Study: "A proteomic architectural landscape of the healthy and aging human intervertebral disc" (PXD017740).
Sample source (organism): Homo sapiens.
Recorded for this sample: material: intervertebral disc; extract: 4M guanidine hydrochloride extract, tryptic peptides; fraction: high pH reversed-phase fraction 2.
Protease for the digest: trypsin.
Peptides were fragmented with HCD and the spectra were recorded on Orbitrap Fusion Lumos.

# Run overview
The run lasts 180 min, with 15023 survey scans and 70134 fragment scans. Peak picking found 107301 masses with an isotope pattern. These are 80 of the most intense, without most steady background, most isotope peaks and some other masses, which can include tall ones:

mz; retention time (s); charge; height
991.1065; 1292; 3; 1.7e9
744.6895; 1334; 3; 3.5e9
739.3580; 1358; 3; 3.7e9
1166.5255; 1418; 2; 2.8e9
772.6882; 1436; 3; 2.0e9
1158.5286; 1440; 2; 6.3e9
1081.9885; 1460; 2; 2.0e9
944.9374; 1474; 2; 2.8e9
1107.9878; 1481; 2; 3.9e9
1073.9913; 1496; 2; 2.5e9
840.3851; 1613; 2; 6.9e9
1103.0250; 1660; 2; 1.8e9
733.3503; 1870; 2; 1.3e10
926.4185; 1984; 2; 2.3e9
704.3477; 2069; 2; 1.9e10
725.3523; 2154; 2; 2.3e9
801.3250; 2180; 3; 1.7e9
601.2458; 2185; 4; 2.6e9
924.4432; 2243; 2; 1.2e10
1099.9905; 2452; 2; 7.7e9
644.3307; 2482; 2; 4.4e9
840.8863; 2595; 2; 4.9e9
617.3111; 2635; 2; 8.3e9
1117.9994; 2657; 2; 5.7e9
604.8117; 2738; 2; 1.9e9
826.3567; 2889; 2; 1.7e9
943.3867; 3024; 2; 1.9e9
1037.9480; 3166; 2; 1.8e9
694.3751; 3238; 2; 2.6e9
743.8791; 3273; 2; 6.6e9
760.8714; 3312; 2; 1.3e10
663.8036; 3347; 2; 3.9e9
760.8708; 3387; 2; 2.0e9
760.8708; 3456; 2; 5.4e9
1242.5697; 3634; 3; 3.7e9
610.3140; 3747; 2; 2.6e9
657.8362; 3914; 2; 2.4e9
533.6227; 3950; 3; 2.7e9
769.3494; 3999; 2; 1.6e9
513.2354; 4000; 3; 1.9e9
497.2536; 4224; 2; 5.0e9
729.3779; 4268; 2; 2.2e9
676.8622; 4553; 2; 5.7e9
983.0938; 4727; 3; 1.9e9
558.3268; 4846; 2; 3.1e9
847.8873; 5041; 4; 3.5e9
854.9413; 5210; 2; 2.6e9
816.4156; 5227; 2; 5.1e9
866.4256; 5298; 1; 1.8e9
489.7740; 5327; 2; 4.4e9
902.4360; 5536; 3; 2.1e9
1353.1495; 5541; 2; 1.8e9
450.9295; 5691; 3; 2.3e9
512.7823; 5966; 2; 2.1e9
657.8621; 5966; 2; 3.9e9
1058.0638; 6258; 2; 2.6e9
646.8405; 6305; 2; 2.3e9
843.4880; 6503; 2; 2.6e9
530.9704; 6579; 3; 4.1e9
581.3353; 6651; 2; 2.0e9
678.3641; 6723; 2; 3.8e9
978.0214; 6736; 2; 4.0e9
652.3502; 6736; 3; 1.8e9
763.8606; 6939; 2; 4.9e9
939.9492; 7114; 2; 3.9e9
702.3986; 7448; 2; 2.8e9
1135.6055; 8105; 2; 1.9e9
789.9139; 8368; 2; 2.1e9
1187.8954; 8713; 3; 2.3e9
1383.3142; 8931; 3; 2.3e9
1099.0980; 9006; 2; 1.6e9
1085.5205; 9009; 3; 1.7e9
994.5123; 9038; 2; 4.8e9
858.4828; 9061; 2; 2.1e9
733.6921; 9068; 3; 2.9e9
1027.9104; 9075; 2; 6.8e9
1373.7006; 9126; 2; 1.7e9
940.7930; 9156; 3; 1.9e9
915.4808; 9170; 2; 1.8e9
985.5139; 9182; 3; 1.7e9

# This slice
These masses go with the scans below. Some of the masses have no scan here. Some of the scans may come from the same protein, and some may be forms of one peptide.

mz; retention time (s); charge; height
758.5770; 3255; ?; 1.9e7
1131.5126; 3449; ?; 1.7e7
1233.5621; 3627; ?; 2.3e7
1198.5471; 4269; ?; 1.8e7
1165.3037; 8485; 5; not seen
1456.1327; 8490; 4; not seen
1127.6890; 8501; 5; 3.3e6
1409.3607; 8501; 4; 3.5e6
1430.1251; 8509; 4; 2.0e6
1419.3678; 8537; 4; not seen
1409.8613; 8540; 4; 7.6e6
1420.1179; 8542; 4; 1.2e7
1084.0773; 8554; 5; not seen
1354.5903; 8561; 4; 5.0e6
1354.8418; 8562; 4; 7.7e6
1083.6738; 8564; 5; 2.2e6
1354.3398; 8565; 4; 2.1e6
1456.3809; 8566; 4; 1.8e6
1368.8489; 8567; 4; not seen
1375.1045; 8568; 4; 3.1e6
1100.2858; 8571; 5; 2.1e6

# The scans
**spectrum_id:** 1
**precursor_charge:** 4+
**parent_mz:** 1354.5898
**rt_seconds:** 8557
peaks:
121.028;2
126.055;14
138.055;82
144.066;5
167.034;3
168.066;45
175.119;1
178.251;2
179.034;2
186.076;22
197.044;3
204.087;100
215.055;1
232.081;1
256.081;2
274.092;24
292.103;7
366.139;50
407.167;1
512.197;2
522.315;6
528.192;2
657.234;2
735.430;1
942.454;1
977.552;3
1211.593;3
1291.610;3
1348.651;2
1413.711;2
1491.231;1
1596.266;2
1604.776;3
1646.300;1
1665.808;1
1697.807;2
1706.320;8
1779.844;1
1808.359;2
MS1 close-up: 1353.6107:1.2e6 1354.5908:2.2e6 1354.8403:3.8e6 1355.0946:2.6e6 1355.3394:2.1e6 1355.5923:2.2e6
First choice: INGTQIC(+57.02)PNDLVAFHDFSSDLENVPHLR carrying about 2206 Da of N-glycan of unsettled composition, taking the precursor as the M+1 isotope peak, very likely
From: Prolargin (PRELP, P51888)
Fragment annotation: HexNAc oxonium 204.087 | HexNAc fragment oxonium 138.055 | HexHexNAc oxonium 366.139 | HexNAc-2H2O oxonium 168.066 | NeuAc-H2O oxonium 274.092 | HexNAc-H2O oxonium 186.076 | Y1(2+) 1706.320 | NeuAc oxonium 292.103 | y4 522.315 | HexNAc fragment oxonium 144.066 | y8 977.552 | y21(2+) 1211.593 | y22(2+) 1291.610 | Y0(2+) 1604.776 | Hex2HexNAc oxonium 528.192 | HexHexNAcNeuAc oxonium 657.234 | y12 1413.711 | HexHexNAcFuc oxonium 512.197 | y16(2+) 942.454 | y6 735.430 | y14 1665.808 | y1 175.119

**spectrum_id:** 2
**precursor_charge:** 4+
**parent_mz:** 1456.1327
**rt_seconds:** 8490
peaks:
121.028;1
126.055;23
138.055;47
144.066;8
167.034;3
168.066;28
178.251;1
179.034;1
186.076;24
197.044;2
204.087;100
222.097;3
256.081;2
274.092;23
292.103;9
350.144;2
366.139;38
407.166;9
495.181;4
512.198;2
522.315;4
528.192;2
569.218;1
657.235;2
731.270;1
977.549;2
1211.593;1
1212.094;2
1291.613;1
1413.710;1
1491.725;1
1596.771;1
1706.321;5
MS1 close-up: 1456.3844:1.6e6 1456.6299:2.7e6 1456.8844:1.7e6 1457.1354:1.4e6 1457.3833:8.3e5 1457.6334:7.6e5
First choice: unidentified

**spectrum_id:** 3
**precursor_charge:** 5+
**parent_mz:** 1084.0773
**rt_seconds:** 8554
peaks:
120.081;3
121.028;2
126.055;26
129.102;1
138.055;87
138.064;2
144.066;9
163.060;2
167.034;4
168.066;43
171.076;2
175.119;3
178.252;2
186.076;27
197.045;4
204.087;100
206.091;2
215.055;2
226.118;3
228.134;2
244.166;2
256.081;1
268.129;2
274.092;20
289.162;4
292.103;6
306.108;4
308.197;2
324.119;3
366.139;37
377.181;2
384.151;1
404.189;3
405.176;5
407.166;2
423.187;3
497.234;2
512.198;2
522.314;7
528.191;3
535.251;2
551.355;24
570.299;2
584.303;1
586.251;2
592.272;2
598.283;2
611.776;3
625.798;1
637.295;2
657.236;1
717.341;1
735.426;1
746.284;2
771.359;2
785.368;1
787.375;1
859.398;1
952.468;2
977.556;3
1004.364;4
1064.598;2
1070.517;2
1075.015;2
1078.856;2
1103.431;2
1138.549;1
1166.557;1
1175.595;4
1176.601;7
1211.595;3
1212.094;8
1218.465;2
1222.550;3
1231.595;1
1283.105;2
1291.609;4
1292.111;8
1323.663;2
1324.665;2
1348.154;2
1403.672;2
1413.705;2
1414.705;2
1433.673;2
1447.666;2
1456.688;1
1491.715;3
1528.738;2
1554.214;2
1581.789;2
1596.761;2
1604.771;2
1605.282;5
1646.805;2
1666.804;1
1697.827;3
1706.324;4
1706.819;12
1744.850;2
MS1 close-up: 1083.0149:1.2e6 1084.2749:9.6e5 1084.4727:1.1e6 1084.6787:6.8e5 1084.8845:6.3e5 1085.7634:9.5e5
First choice: INGTQIC(+57.02)PNDLVAFHDFSSDLENVPHLR plus an N-glycan near 2206 Da; its composition is open, taking the precursor as the M+2 isotope peak, very likely
From: Prolargin (PRELP, P51888)
Fragment annotation: HexNAc oxonium 204.087 | HexNAc fragment oxonium 138.055 | HexNAc-2H2O oxonium 168.066 | HexHexNAc oxonium 366.139 | HexNAc-H2O oxonium 186.076 | NeuAc-H2O oxonium 274.092 | Y1(2+) iso1 1706.819 | HexNAc fragment oxonium 144.066 | y22(2+) iso1 1292.111 | y21(2+) iso1 1212.094 | y4 522.314 | NeuAc oxonium 292.103 | Y0(2+) iso1 1605.282 | y22(2+) 1291.609 | Y1(2+) 1706.324 | y21(2+) 1211.595 | imm. F 120.081 | y8 977.556 | Hex2HexNAc oxonium 528.191 | y1 175.119 | y12 iso1 1414.705 | b3-NH3 268.129 | b5-NH3 497.234 | y23(2+) 1348.154 | y22-NH3(2+) 1283.105 | y12 1413.705 | HexHexNAcFuc oxonium 512.198 | y24-NH3(2+) 1403.672 | b2 228.134 | y13 1528.738 | Y0(2+) 1604.771 | y6 735.426 | HexHexNAcNeuAc oxonium 657.236 | b7 787.375

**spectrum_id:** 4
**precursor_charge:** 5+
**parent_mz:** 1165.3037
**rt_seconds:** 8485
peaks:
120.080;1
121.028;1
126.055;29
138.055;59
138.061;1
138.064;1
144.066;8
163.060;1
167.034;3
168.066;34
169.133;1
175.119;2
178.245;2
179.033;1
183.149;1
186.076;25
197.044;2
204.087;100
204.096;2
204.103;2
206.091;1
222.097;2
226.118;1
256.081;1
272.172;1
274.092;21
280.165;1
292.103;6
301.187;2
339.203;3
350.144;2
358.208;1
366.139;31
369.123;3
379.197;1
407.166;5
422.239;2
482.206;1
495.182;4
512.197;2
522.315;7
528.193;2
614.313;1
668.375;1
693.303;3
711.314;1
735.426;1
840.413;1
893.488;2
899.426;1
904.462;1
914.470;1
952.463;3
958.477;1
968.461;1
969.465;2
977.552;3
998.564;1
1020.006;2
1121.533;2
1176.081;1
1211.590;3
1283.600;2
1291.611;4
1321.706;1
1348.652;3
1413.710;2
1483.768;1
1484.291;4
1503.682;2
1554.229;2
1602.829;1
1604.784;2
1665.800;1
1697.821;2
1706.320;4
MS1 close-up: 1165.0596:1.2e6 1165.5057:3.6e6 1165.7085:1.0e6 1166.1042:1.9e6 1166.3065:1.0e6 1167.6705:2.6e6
First choice: INGTQIC(+57.02)PNDLVAFHDFSSDLENVPHLR with an N-glycan of about 2612 Da, composition not settled, taking the precursor as the M+2 isotope peak, very likely
From: Prolargin (PRELP, P51888)
Fragment annotation: HexNAc oxonium 204.087 | HexNAc fragment oxonium 138.055 | HexNAc-2H2O oxonium 168.066 | HexHexNAc oxonium 366.139 | HexNAc-H2O oxonium 186.076 | NeuAc-H2O oxonium 274.092 | HexNAc fragment oxonium 144.066 | y4 522.315 | NeuAc oxonium 292.103 | Y1(2+) 1706.320 | y22(2+) 1291.611 | y21(2+) 1211.590 | y8 977.552 | y1 175.119 | Y0(2+) 1604.784 | Hex2HexNAc oxonium 528.193 | y12 1413.710 | HexHexNAcFuc oxonium 512.197 | imm. F 120.080 | y6 735.426 | y14 1665.800

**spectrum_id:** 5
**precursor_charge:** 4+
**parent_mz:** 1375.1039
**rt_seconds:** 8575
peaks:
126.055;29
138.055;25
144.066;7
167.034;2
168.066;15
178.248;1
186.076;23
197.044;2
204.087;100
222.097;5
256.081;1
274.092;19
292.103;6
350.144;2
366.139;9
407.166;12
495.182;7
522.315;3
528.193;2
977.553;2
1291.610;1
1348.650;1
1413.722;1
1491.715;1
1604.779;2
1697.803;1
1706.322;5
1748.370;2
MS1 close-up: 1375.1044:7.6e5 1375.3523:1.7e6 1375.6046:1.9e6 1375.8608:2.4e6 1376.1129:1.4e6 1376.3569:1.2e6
First choice: no peptide assigned

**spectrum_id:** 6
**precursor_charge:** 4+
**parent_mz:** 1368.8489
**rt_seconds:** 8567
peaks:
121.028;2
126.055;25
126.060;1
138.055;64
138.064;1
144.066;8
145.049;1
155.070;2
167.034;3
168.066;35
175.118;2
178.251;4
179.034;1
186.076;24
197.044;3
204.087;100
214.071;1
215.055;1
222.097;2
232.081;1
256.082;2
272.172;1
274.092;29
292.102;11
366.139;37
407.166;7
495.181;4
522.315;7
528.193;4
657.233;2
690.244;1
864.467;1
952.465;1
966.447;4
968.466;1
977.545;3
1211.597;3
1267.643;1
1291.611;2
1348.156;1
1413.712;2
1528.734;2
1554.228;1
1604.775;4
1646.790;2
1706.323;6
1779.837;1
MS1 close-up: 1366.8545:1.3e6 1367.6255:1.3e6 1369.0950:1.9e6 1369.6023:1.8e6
First choice: INGTQIC(+57.02)PNDLVAFHDFSSDLENVPHLR with an N-glycan of about 2264 Da, composition not settled, very likely
From: Prolargin (PRELP, P51888)
Fragment annotation: HexNAc oxonium 204.087 | HexNAc fragment oxonium 138.055 | HexHexNAc oxonium 366.139 | HexNAc-2H2O oxonium 168.066 | HexNAc-H2O oxonium 186.076 | HexNAc fragment oxonium 144.066 | y4 522.315 | Y1(2+) 1706.323 | Hex2HexNAc oxonium 528.193 | Y0(2+) 1604.775 | y8 977.545 | y21(2+) 1211.597 | y22(2+) 1291.611 | y1 175.118 | y12 1413.712 | y13 1528.734 | y23(2+) 1348.156 | y7 864.467

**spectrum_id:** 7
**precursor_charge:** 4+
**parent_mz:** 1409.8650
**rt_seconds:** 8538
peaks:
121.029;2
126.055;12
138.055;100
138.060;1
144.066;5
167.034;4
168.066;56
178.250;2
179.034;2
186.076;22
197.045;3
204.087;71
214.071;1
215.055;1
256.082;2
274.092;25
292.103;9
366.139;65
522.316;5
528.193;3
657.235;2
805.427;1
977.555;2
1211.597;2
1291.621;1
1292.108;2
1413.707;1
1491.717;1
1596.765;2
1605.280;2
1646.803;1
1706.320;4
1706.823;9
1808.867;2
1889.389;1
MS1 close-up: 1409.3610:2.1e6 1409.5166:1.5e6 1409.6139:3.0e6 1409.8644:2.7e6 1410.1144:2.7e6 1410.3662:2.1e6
First choice: unknown

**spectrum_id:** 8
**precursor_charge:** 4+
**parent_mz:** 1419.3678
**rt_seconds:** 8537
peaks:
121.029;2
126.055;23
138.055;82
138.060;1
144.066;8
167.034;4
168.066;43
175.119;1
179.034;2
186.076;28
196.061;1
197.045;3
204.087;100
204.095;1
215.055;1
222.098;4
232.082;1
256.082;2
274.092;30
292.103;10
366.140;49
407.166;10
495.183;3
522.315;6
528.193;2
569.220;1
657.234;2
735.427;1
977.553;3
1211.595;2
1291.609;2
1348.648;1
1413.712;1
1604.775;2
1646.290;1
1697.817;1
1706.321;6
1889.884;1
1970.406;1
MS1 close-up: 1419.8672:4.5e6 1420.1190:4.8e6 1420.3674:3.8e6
First choice: INGTQIC(+57.02)PNDLVAFHDFSSDLENVPHLR, glycosylated (about 2466 Da of glycan, composition uncertain), very likely
From: Prolargin (PRELP, P51888)
Fragment annotation: HexNAc oxonium 204.087 | HexNAc fragment oxonium 138.055 | HexHexNAc oxonium 366.140 | HexNAc-2H2O oxonium 168.066 | NeuAc-H2O oxonium 274.092 | HexNAc-H2O oxonium 186.076 | NeuAc oxonium 292.103 | HexNAc fragment oxonium 144.066 | Y1(2+) 1706.321 | y4 522.315 | y8 977.553 | Hex2HexNAc oxonium 528.193 | Y0(2+) 1604.775 | HexHexNAcNeuAc oxonium 657.234 | y21(2+) 1211.595 | y22(2+) 1291.609 | y12 1413.712 | y6 735.427 | y1 175.119

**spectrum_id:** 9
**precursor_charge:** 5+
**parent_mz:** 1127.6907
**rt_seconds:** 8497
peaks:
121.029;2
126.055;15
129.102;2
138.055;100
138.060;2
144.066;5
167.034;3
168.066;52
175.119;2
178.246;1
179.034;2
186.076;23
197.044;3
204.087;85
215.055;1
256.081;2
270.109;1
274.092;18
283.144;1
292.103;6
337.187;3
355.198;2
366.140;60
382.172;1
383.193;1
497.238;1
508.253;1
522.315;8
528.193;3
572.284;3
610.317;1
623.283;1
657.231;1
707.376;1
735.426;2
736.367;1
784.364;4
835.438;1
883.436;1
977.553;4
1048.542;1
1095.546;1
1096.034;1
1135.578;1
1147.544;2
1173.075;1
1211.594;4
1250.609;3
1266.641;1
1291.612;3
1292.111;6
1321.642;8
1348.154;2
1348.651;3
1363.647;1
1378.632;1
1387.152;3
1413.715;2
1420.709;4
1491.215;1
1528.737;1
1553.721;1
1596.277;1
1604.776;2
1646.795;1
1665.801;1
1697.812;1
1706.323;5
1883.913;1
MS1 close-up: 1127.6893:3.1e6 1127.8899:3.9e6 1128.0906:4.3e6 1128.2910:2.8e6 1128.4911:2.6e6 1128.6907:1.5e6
First choice: INGTQIC(+57.02)PNDLVAFHDFSSDLENVPHLR with an N-glycan of about 2426 Da, composition not settled, very likely
From: Prolargin (PRELP, P51888)
Fragment annotation: HexNAc fragment oxonium 138.055 | HexNAc oxonium 204.087 | HexHexNAc oxonium 366.140 | HexNAc-2H2O oxonium 168.066 | HexNAc-H2O oxonium 186.076 | y4 522.315 | y22(2+) iso1 1292.111 | HexNAc fragment oxonium 144.066 | Y1(2+) 1706.323 | y21(2+) 1211.594 | y8 977.553 | y22(2+) 1291.612 | y23(2+) iso1 1348.651 | Hex2HexNAc oxonium 528.193 | Y0(2+) 1604.776 | y1 175.119 | y6 735.426 | y12 1413.715 | y23(2+) 1348.154 | y16 1883.913 | y14 1665.801 | b6-NH3 610.317 | b5-NH3 497.238 | y13 1528.737 | y26(2+) 1491.215 | y11 1266.641 | y18(2+) 1048.542

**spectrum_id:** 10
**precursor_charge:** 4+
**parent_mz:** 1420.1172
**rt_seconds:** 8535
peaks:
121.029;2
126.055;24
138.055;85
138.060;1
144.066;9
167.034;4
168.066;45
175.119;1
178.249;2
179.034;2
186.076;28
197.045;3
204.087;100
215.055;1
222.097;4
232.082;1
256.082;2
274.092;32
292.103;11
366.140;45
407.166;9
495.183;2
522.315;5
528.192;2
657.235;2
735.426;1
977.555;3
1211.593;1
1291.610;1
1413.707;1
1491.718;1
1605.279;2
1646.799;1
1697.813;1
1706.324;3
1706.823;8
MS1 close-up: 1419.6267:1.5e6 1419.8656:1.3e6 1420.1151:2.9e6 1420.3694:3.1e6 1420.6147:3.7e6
First choice: unidentified

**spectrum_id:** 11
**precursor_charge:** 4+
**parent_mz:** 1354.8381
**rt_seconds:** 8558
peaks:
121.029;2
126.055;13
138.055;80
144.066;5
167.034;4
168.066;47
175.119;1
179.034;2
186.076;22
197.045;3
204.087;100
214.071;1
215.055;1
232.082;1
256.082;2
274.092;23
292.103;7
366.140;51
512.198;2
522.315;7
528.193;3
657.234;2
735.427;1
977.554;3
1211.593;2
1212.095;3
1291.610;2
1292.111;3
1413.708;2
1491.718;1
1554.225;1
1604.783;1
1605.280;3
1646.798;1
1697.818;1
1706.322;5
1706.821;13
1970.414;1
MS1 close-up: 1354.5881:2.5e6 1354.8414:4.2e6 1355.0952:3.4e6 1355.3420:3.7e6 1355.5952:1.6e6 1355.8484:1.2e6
First choice: INGTQIC(+57.02)PNDLVAFHDFSSDLENVPHLR plus an N-glycan near 2206 Da; its composition is open, taking the precursor as the M+2 isotope peak, very likely
From: Prolargin (PRELP, P51888)
Fragment annotation: HexNAc oxonium 204.087 | HexNAc fragment oxonium 138.055 | HexHexNAc oxonium 366.140 | HexNAc-2H2O oxonium 168.066 | NeuAc-H2O oxonium 274.092 | HexNAc-H2O oxonium 186.076 | Y1(2+) iso1 1706.821 | NeuAc oxonium 292.103 | y4 522.315 | Y1(2+) 1706.322 | HexNAc fragment oxonium 144.066 | y8 977.554 | y22(2+) iso1 1292.111 | y21(2+) iso1 1212.095 | Hex2HexNAc oxonium 528.193 | Y0(2+) iso1 1605.280 | HexHexNAcFuc oxonium 512.198 | y22(2+) 1291.610 | HexHexNAcNeuAc oxonium 657.234 | y21(2+) 1211.593 | y12 1413.708 | y6 735.427 | y1 175.119 | Y0(2+) 1604.783

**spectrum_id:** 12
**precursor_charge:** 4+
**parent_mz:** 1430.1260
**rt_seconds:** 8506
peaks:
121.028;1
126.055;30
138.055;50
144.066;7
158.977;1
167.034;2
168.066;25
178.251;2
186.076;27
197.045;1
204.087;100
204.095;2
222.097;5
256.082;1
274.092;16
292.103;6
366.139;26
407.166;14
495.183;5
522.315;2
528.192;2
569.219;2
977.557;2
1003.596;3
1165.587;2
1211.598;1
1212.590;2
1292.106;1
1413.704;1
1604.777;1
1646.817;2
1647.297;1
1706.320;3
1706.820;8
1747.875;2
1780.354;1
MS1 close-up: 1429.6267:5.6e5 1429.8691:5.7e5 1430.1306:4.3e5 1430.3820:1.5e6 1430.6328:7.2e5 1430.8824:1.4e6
First choice: no confident match

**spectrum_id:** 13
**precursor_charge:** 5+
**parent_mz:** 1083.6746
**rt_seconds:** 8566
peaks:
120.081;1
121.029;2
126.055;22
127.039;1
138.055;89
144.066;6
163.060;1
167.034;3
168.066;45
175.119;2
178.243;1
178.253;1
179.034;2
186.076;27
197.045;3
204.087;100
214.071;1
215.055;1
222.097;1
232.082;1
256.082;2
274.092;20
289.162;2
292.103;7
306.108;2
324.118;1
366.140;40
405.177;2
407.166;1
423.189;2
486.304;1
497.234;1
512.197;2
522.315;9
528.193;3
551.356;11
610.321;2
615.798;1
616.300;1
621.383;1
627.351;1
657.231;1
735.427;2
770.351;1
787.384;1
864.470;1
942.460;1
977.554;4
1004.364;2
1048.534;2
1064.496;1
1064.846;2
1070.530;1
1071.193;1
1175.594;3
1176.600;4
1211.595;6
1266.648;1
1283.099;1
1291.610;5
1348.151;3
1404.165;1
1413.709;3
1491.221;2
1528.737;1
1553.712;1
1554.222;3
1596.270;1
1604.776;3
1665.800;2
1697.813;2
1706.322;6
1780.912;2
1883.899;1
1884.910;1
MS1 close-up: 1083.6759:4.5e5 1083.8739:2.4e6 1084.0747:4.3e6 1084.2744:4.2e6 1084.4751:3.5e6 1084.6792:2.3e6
First choice: INGTQIC(+57.02)PNDLVAFHDFSSDLENVPHLR, glycosylated (about 2206 Da of glycan, composition uncertain), very likely
From: Prolargin (PRELP, P51888)
Fragment annotation: HexNAc oxonium 204.087 | HexNAc fragment oxonium 138.055 | HexNAc-2H2O oxonium 168.066 | HexHexNAc oxonium 366.140 | HexNAc-H2O oxonium 186.076 | NeuAc-H2O oxonium 274.092 | y4 522.315 | NeuAc oxonium 292.103 | HexNAc fragment oxonium 144.066 | y21(2+) 1211.595 | Y1(2+) 1706.322 | y22(2+) 1291.610 | y8 977.554 | Y0(2+) 1604.776 | y12 1413.709 | Hex2HexNAc oxonium 528.193 | y23(2+) 1348.151 | HexHexNAcFuc oxonium 512.197 | b6-NH3 610.321 | y6 735.427 | y1 175.119 | y18(2+) 1048.534 | y26(2+) 1491.221 | y14 1665.800 | y13 1528.737 | y22-NH3(2+) 1283.099 | y11 1266.648 | y16 iso1 1884.910 | b5-NH3 497.234 | y16(2+) 942.460 | y5 621.383 | HexHexNAcNeuAc oxonium 657.231 | y16 1883.899 | b6 627.351 | imm. F 120.081 | b7-NH3 770.351 | b7 787.384 | y7 864.470

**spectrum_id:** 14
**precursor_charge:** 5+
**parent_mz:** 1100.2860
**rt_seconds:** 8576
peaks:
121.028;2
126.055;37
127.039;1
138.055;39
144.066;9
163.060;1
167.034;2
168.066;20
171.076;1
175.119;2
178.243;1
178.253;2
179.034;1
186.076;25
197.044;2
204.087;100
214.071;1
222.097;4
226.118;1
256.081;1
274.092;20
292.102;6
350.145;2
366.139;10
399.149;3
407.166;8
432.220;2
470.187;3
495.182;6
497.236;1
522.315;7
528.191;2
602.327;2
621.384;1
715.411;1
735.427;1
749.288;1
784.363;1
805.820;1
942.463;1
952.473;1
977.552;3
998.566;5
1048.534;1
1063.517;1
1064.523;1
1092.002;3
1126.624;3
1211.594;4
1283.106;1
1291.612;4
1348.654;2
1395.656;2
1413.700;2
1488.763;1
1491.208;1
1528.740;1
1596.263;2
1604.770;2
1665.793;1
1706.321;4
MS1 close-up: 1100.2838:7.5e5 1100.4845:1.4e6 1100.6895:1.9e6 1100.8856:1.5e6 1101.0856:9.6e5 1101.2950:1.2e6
First choice: INGTQIC(+57.02)PNDLVAFHDFSSDLENVPHLR with an N-glycan of about 2288 Da, composition not settled, taking the precursor as the M+1 isotope peak, very likely
From: Prolargin (PRELP, P51888)
Fragment annotation: HexNAc oxonium 204.087 | HexNAc fragment oxonium 138.055 | HexNAc-H2O oxonium 186.076 | HexNAc-2H2O oxonium 168.066 | NeuAc-H2O oxonium 274.092 | HexHexNAc oxonium 366.139 | HexNAc fragment oxonium 144.066 | y4 522.315 | NeuAc oxonium 292.102 | Y1(2+) 1706.321 | y21(2+) 1211.594 | y22(2+) 1291.612 | y8 977.552 | y1 175.119 | Hex2HexNAc oxonium 528.191 | Y0(2+) 1604.770 | y26(2+) 1491.208 | y16(2+) 942.463 | b5-NH3 497.236 | y13 1528.740 | y6 735.427 | y14 1665.793 | y22-NH3(2+) 1283.106 | y5 621.384 | y18(2+) 1048.534

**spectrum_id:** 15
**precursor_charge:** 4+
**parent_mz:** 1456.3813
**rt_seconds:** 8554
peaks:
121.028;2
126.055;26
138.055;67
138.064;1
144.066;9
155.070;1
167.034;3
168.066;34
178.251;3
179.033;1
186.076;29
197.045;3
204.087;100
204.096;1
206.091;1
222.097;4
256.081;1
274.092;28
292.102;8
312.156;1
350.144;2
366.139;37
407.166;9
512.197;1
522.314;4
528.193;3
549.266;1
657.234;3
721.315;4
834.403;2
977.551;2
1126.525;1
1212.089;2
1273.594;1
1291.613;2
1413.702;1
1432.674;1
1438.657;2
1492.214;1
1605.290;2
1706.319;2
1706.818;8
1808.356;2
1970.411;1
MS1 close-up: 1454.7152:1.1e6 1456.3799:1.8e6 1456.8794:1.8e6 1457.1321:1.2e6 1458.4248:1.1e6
First choice: unknown

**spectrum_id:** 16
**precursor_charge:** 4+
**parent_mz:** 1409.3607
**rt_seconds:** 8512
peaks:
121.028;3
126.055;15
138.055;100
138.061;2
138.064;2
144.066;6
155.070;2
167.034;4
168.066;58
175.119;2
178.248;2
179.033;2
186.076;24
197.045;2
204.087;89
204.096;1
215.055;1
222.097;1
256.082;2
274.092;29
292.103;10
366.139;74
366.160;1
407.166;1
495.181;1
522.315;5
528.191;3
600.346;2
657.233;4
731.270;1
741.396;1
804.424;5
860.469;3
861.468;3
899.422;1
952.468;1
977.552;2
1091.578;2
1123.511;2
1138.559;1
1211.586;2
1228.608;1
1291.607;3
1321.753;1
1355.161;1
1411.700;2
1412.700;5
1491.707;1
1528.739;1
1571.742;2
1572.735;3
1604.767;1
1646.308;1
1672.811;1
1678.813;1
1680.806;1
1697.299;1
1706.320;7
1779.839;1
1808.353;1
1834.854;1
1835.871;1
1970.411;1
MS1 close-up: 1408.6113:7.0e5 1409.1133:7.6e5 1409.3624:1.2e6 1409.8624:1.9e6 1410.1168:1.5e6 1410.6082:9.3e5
First choice: INGTQIC(+57.02)PNDLVAFHDFSSDLENVPHLR plus an N-glycan near 2426 Da; its composition is open, very likely
From: Prolargin (PRELP, P51888)
Fragment annotation: HexNAc fragment oxonium 138.055 | HexNAc oxonium 204.087 | HexHexNAc oxonium 366.139 | HexNAc-2H2O oxonium 168.066 | HexNAc-H2O oxonium 186.076 | Y1(2+) 1706.320 | HexNAc fragment oxonium 144.066 | y4 522.315 | Hex2HexNAc oxonium 528.191 | y22(2+) 1291.607 | y8 977.552 | y21(2+) 1211.586 | y1 175.119 | Y0(2+) 1604.767 | b15 1680.806 | y13 1528.739

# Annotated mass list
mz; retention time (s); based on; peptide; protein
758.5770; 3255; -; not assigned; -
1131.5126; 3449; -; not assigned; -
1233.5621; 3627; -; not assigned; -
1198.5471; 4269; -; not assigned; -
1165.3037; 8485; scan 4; INGTQIC(+57.02)PNDLVAFHDFSSDLENVPHLR plus an N-glycan near 2612 Da; its composition is open, taking the precursor as the M+2 isotope peak; PRELP
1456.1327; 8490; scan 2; not assigned; -
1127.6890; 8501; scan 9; INGTQIC(+57.02)PNDLVAFHDFSSDLENVPHLR plus an N-glycan near 2426 Da; its composition is open; PRELP
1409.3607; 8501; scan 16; INGTQIC(+57.02)PNDLVAFHDFSSDLENVPHLR with an N-glycan of about 2426 Da, composition not settled; PRELP
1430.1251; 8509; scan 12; not assigned; -
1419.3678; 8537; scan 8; INGTQIC(+57.02)PNDLVAFHDFSSDLENVPHLR plus an N-glycan near 2466 Da; its composition is open; PRELP
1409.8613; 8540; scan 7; not assigned; -
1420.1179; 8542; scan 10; not assigned; -
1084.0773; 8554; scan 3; INGTQIC(+57.02)PNDLVAFHDFSSDLENVPHLR carrying about 2206 Da of N-glycan of unsettled composition, taking the precursor as the M+2 isotope peak; PRELP
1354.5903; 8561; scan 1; INGTQIC(+57.02)PNDLVAFHDFSSDLENVPHLR plus an N-glycan near 2206 Da; its composition is open, taking the precursor as the M+1 isotope peak; PRELP
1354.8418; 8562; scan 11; INGTQIC(+57.02)PNDLVAFHDFSSDLENVPHLR carrying about 2206 Da of N-glycan of unsettled composition, taking the precursor as the M+2 isotope peak; PRELP
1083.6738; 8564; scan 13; INGTQIC(+57.02)PNDLVAFHDFSSDLENVPHLR, glycosylated (about 2206 Da of glycan, composition uncertain); PRELP
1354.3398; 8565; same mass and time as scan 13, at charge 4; INGTQIC(+57.02)PNDLVAFHDFSSDLENVPHLR with an N-glycan of about 2206 Da, composition not settled; PRELP
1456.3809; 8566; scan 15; not assigned; -
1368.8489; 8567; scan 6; INGTQIC(+57.02)PNDLVAFHDFSSDLENVPHLR carrying about 2264 Da of N-glycan of unsettled composition; PRELP
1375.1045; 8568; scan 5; not assigned; -
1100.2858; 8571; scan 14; INGTQIC(+57.02)PNDLVAFHDFSSDLENVPHLR carrying about 2288 Da of N-glycan of unsettled composition, taking the precursor as the M+1 isotope peak; PRELP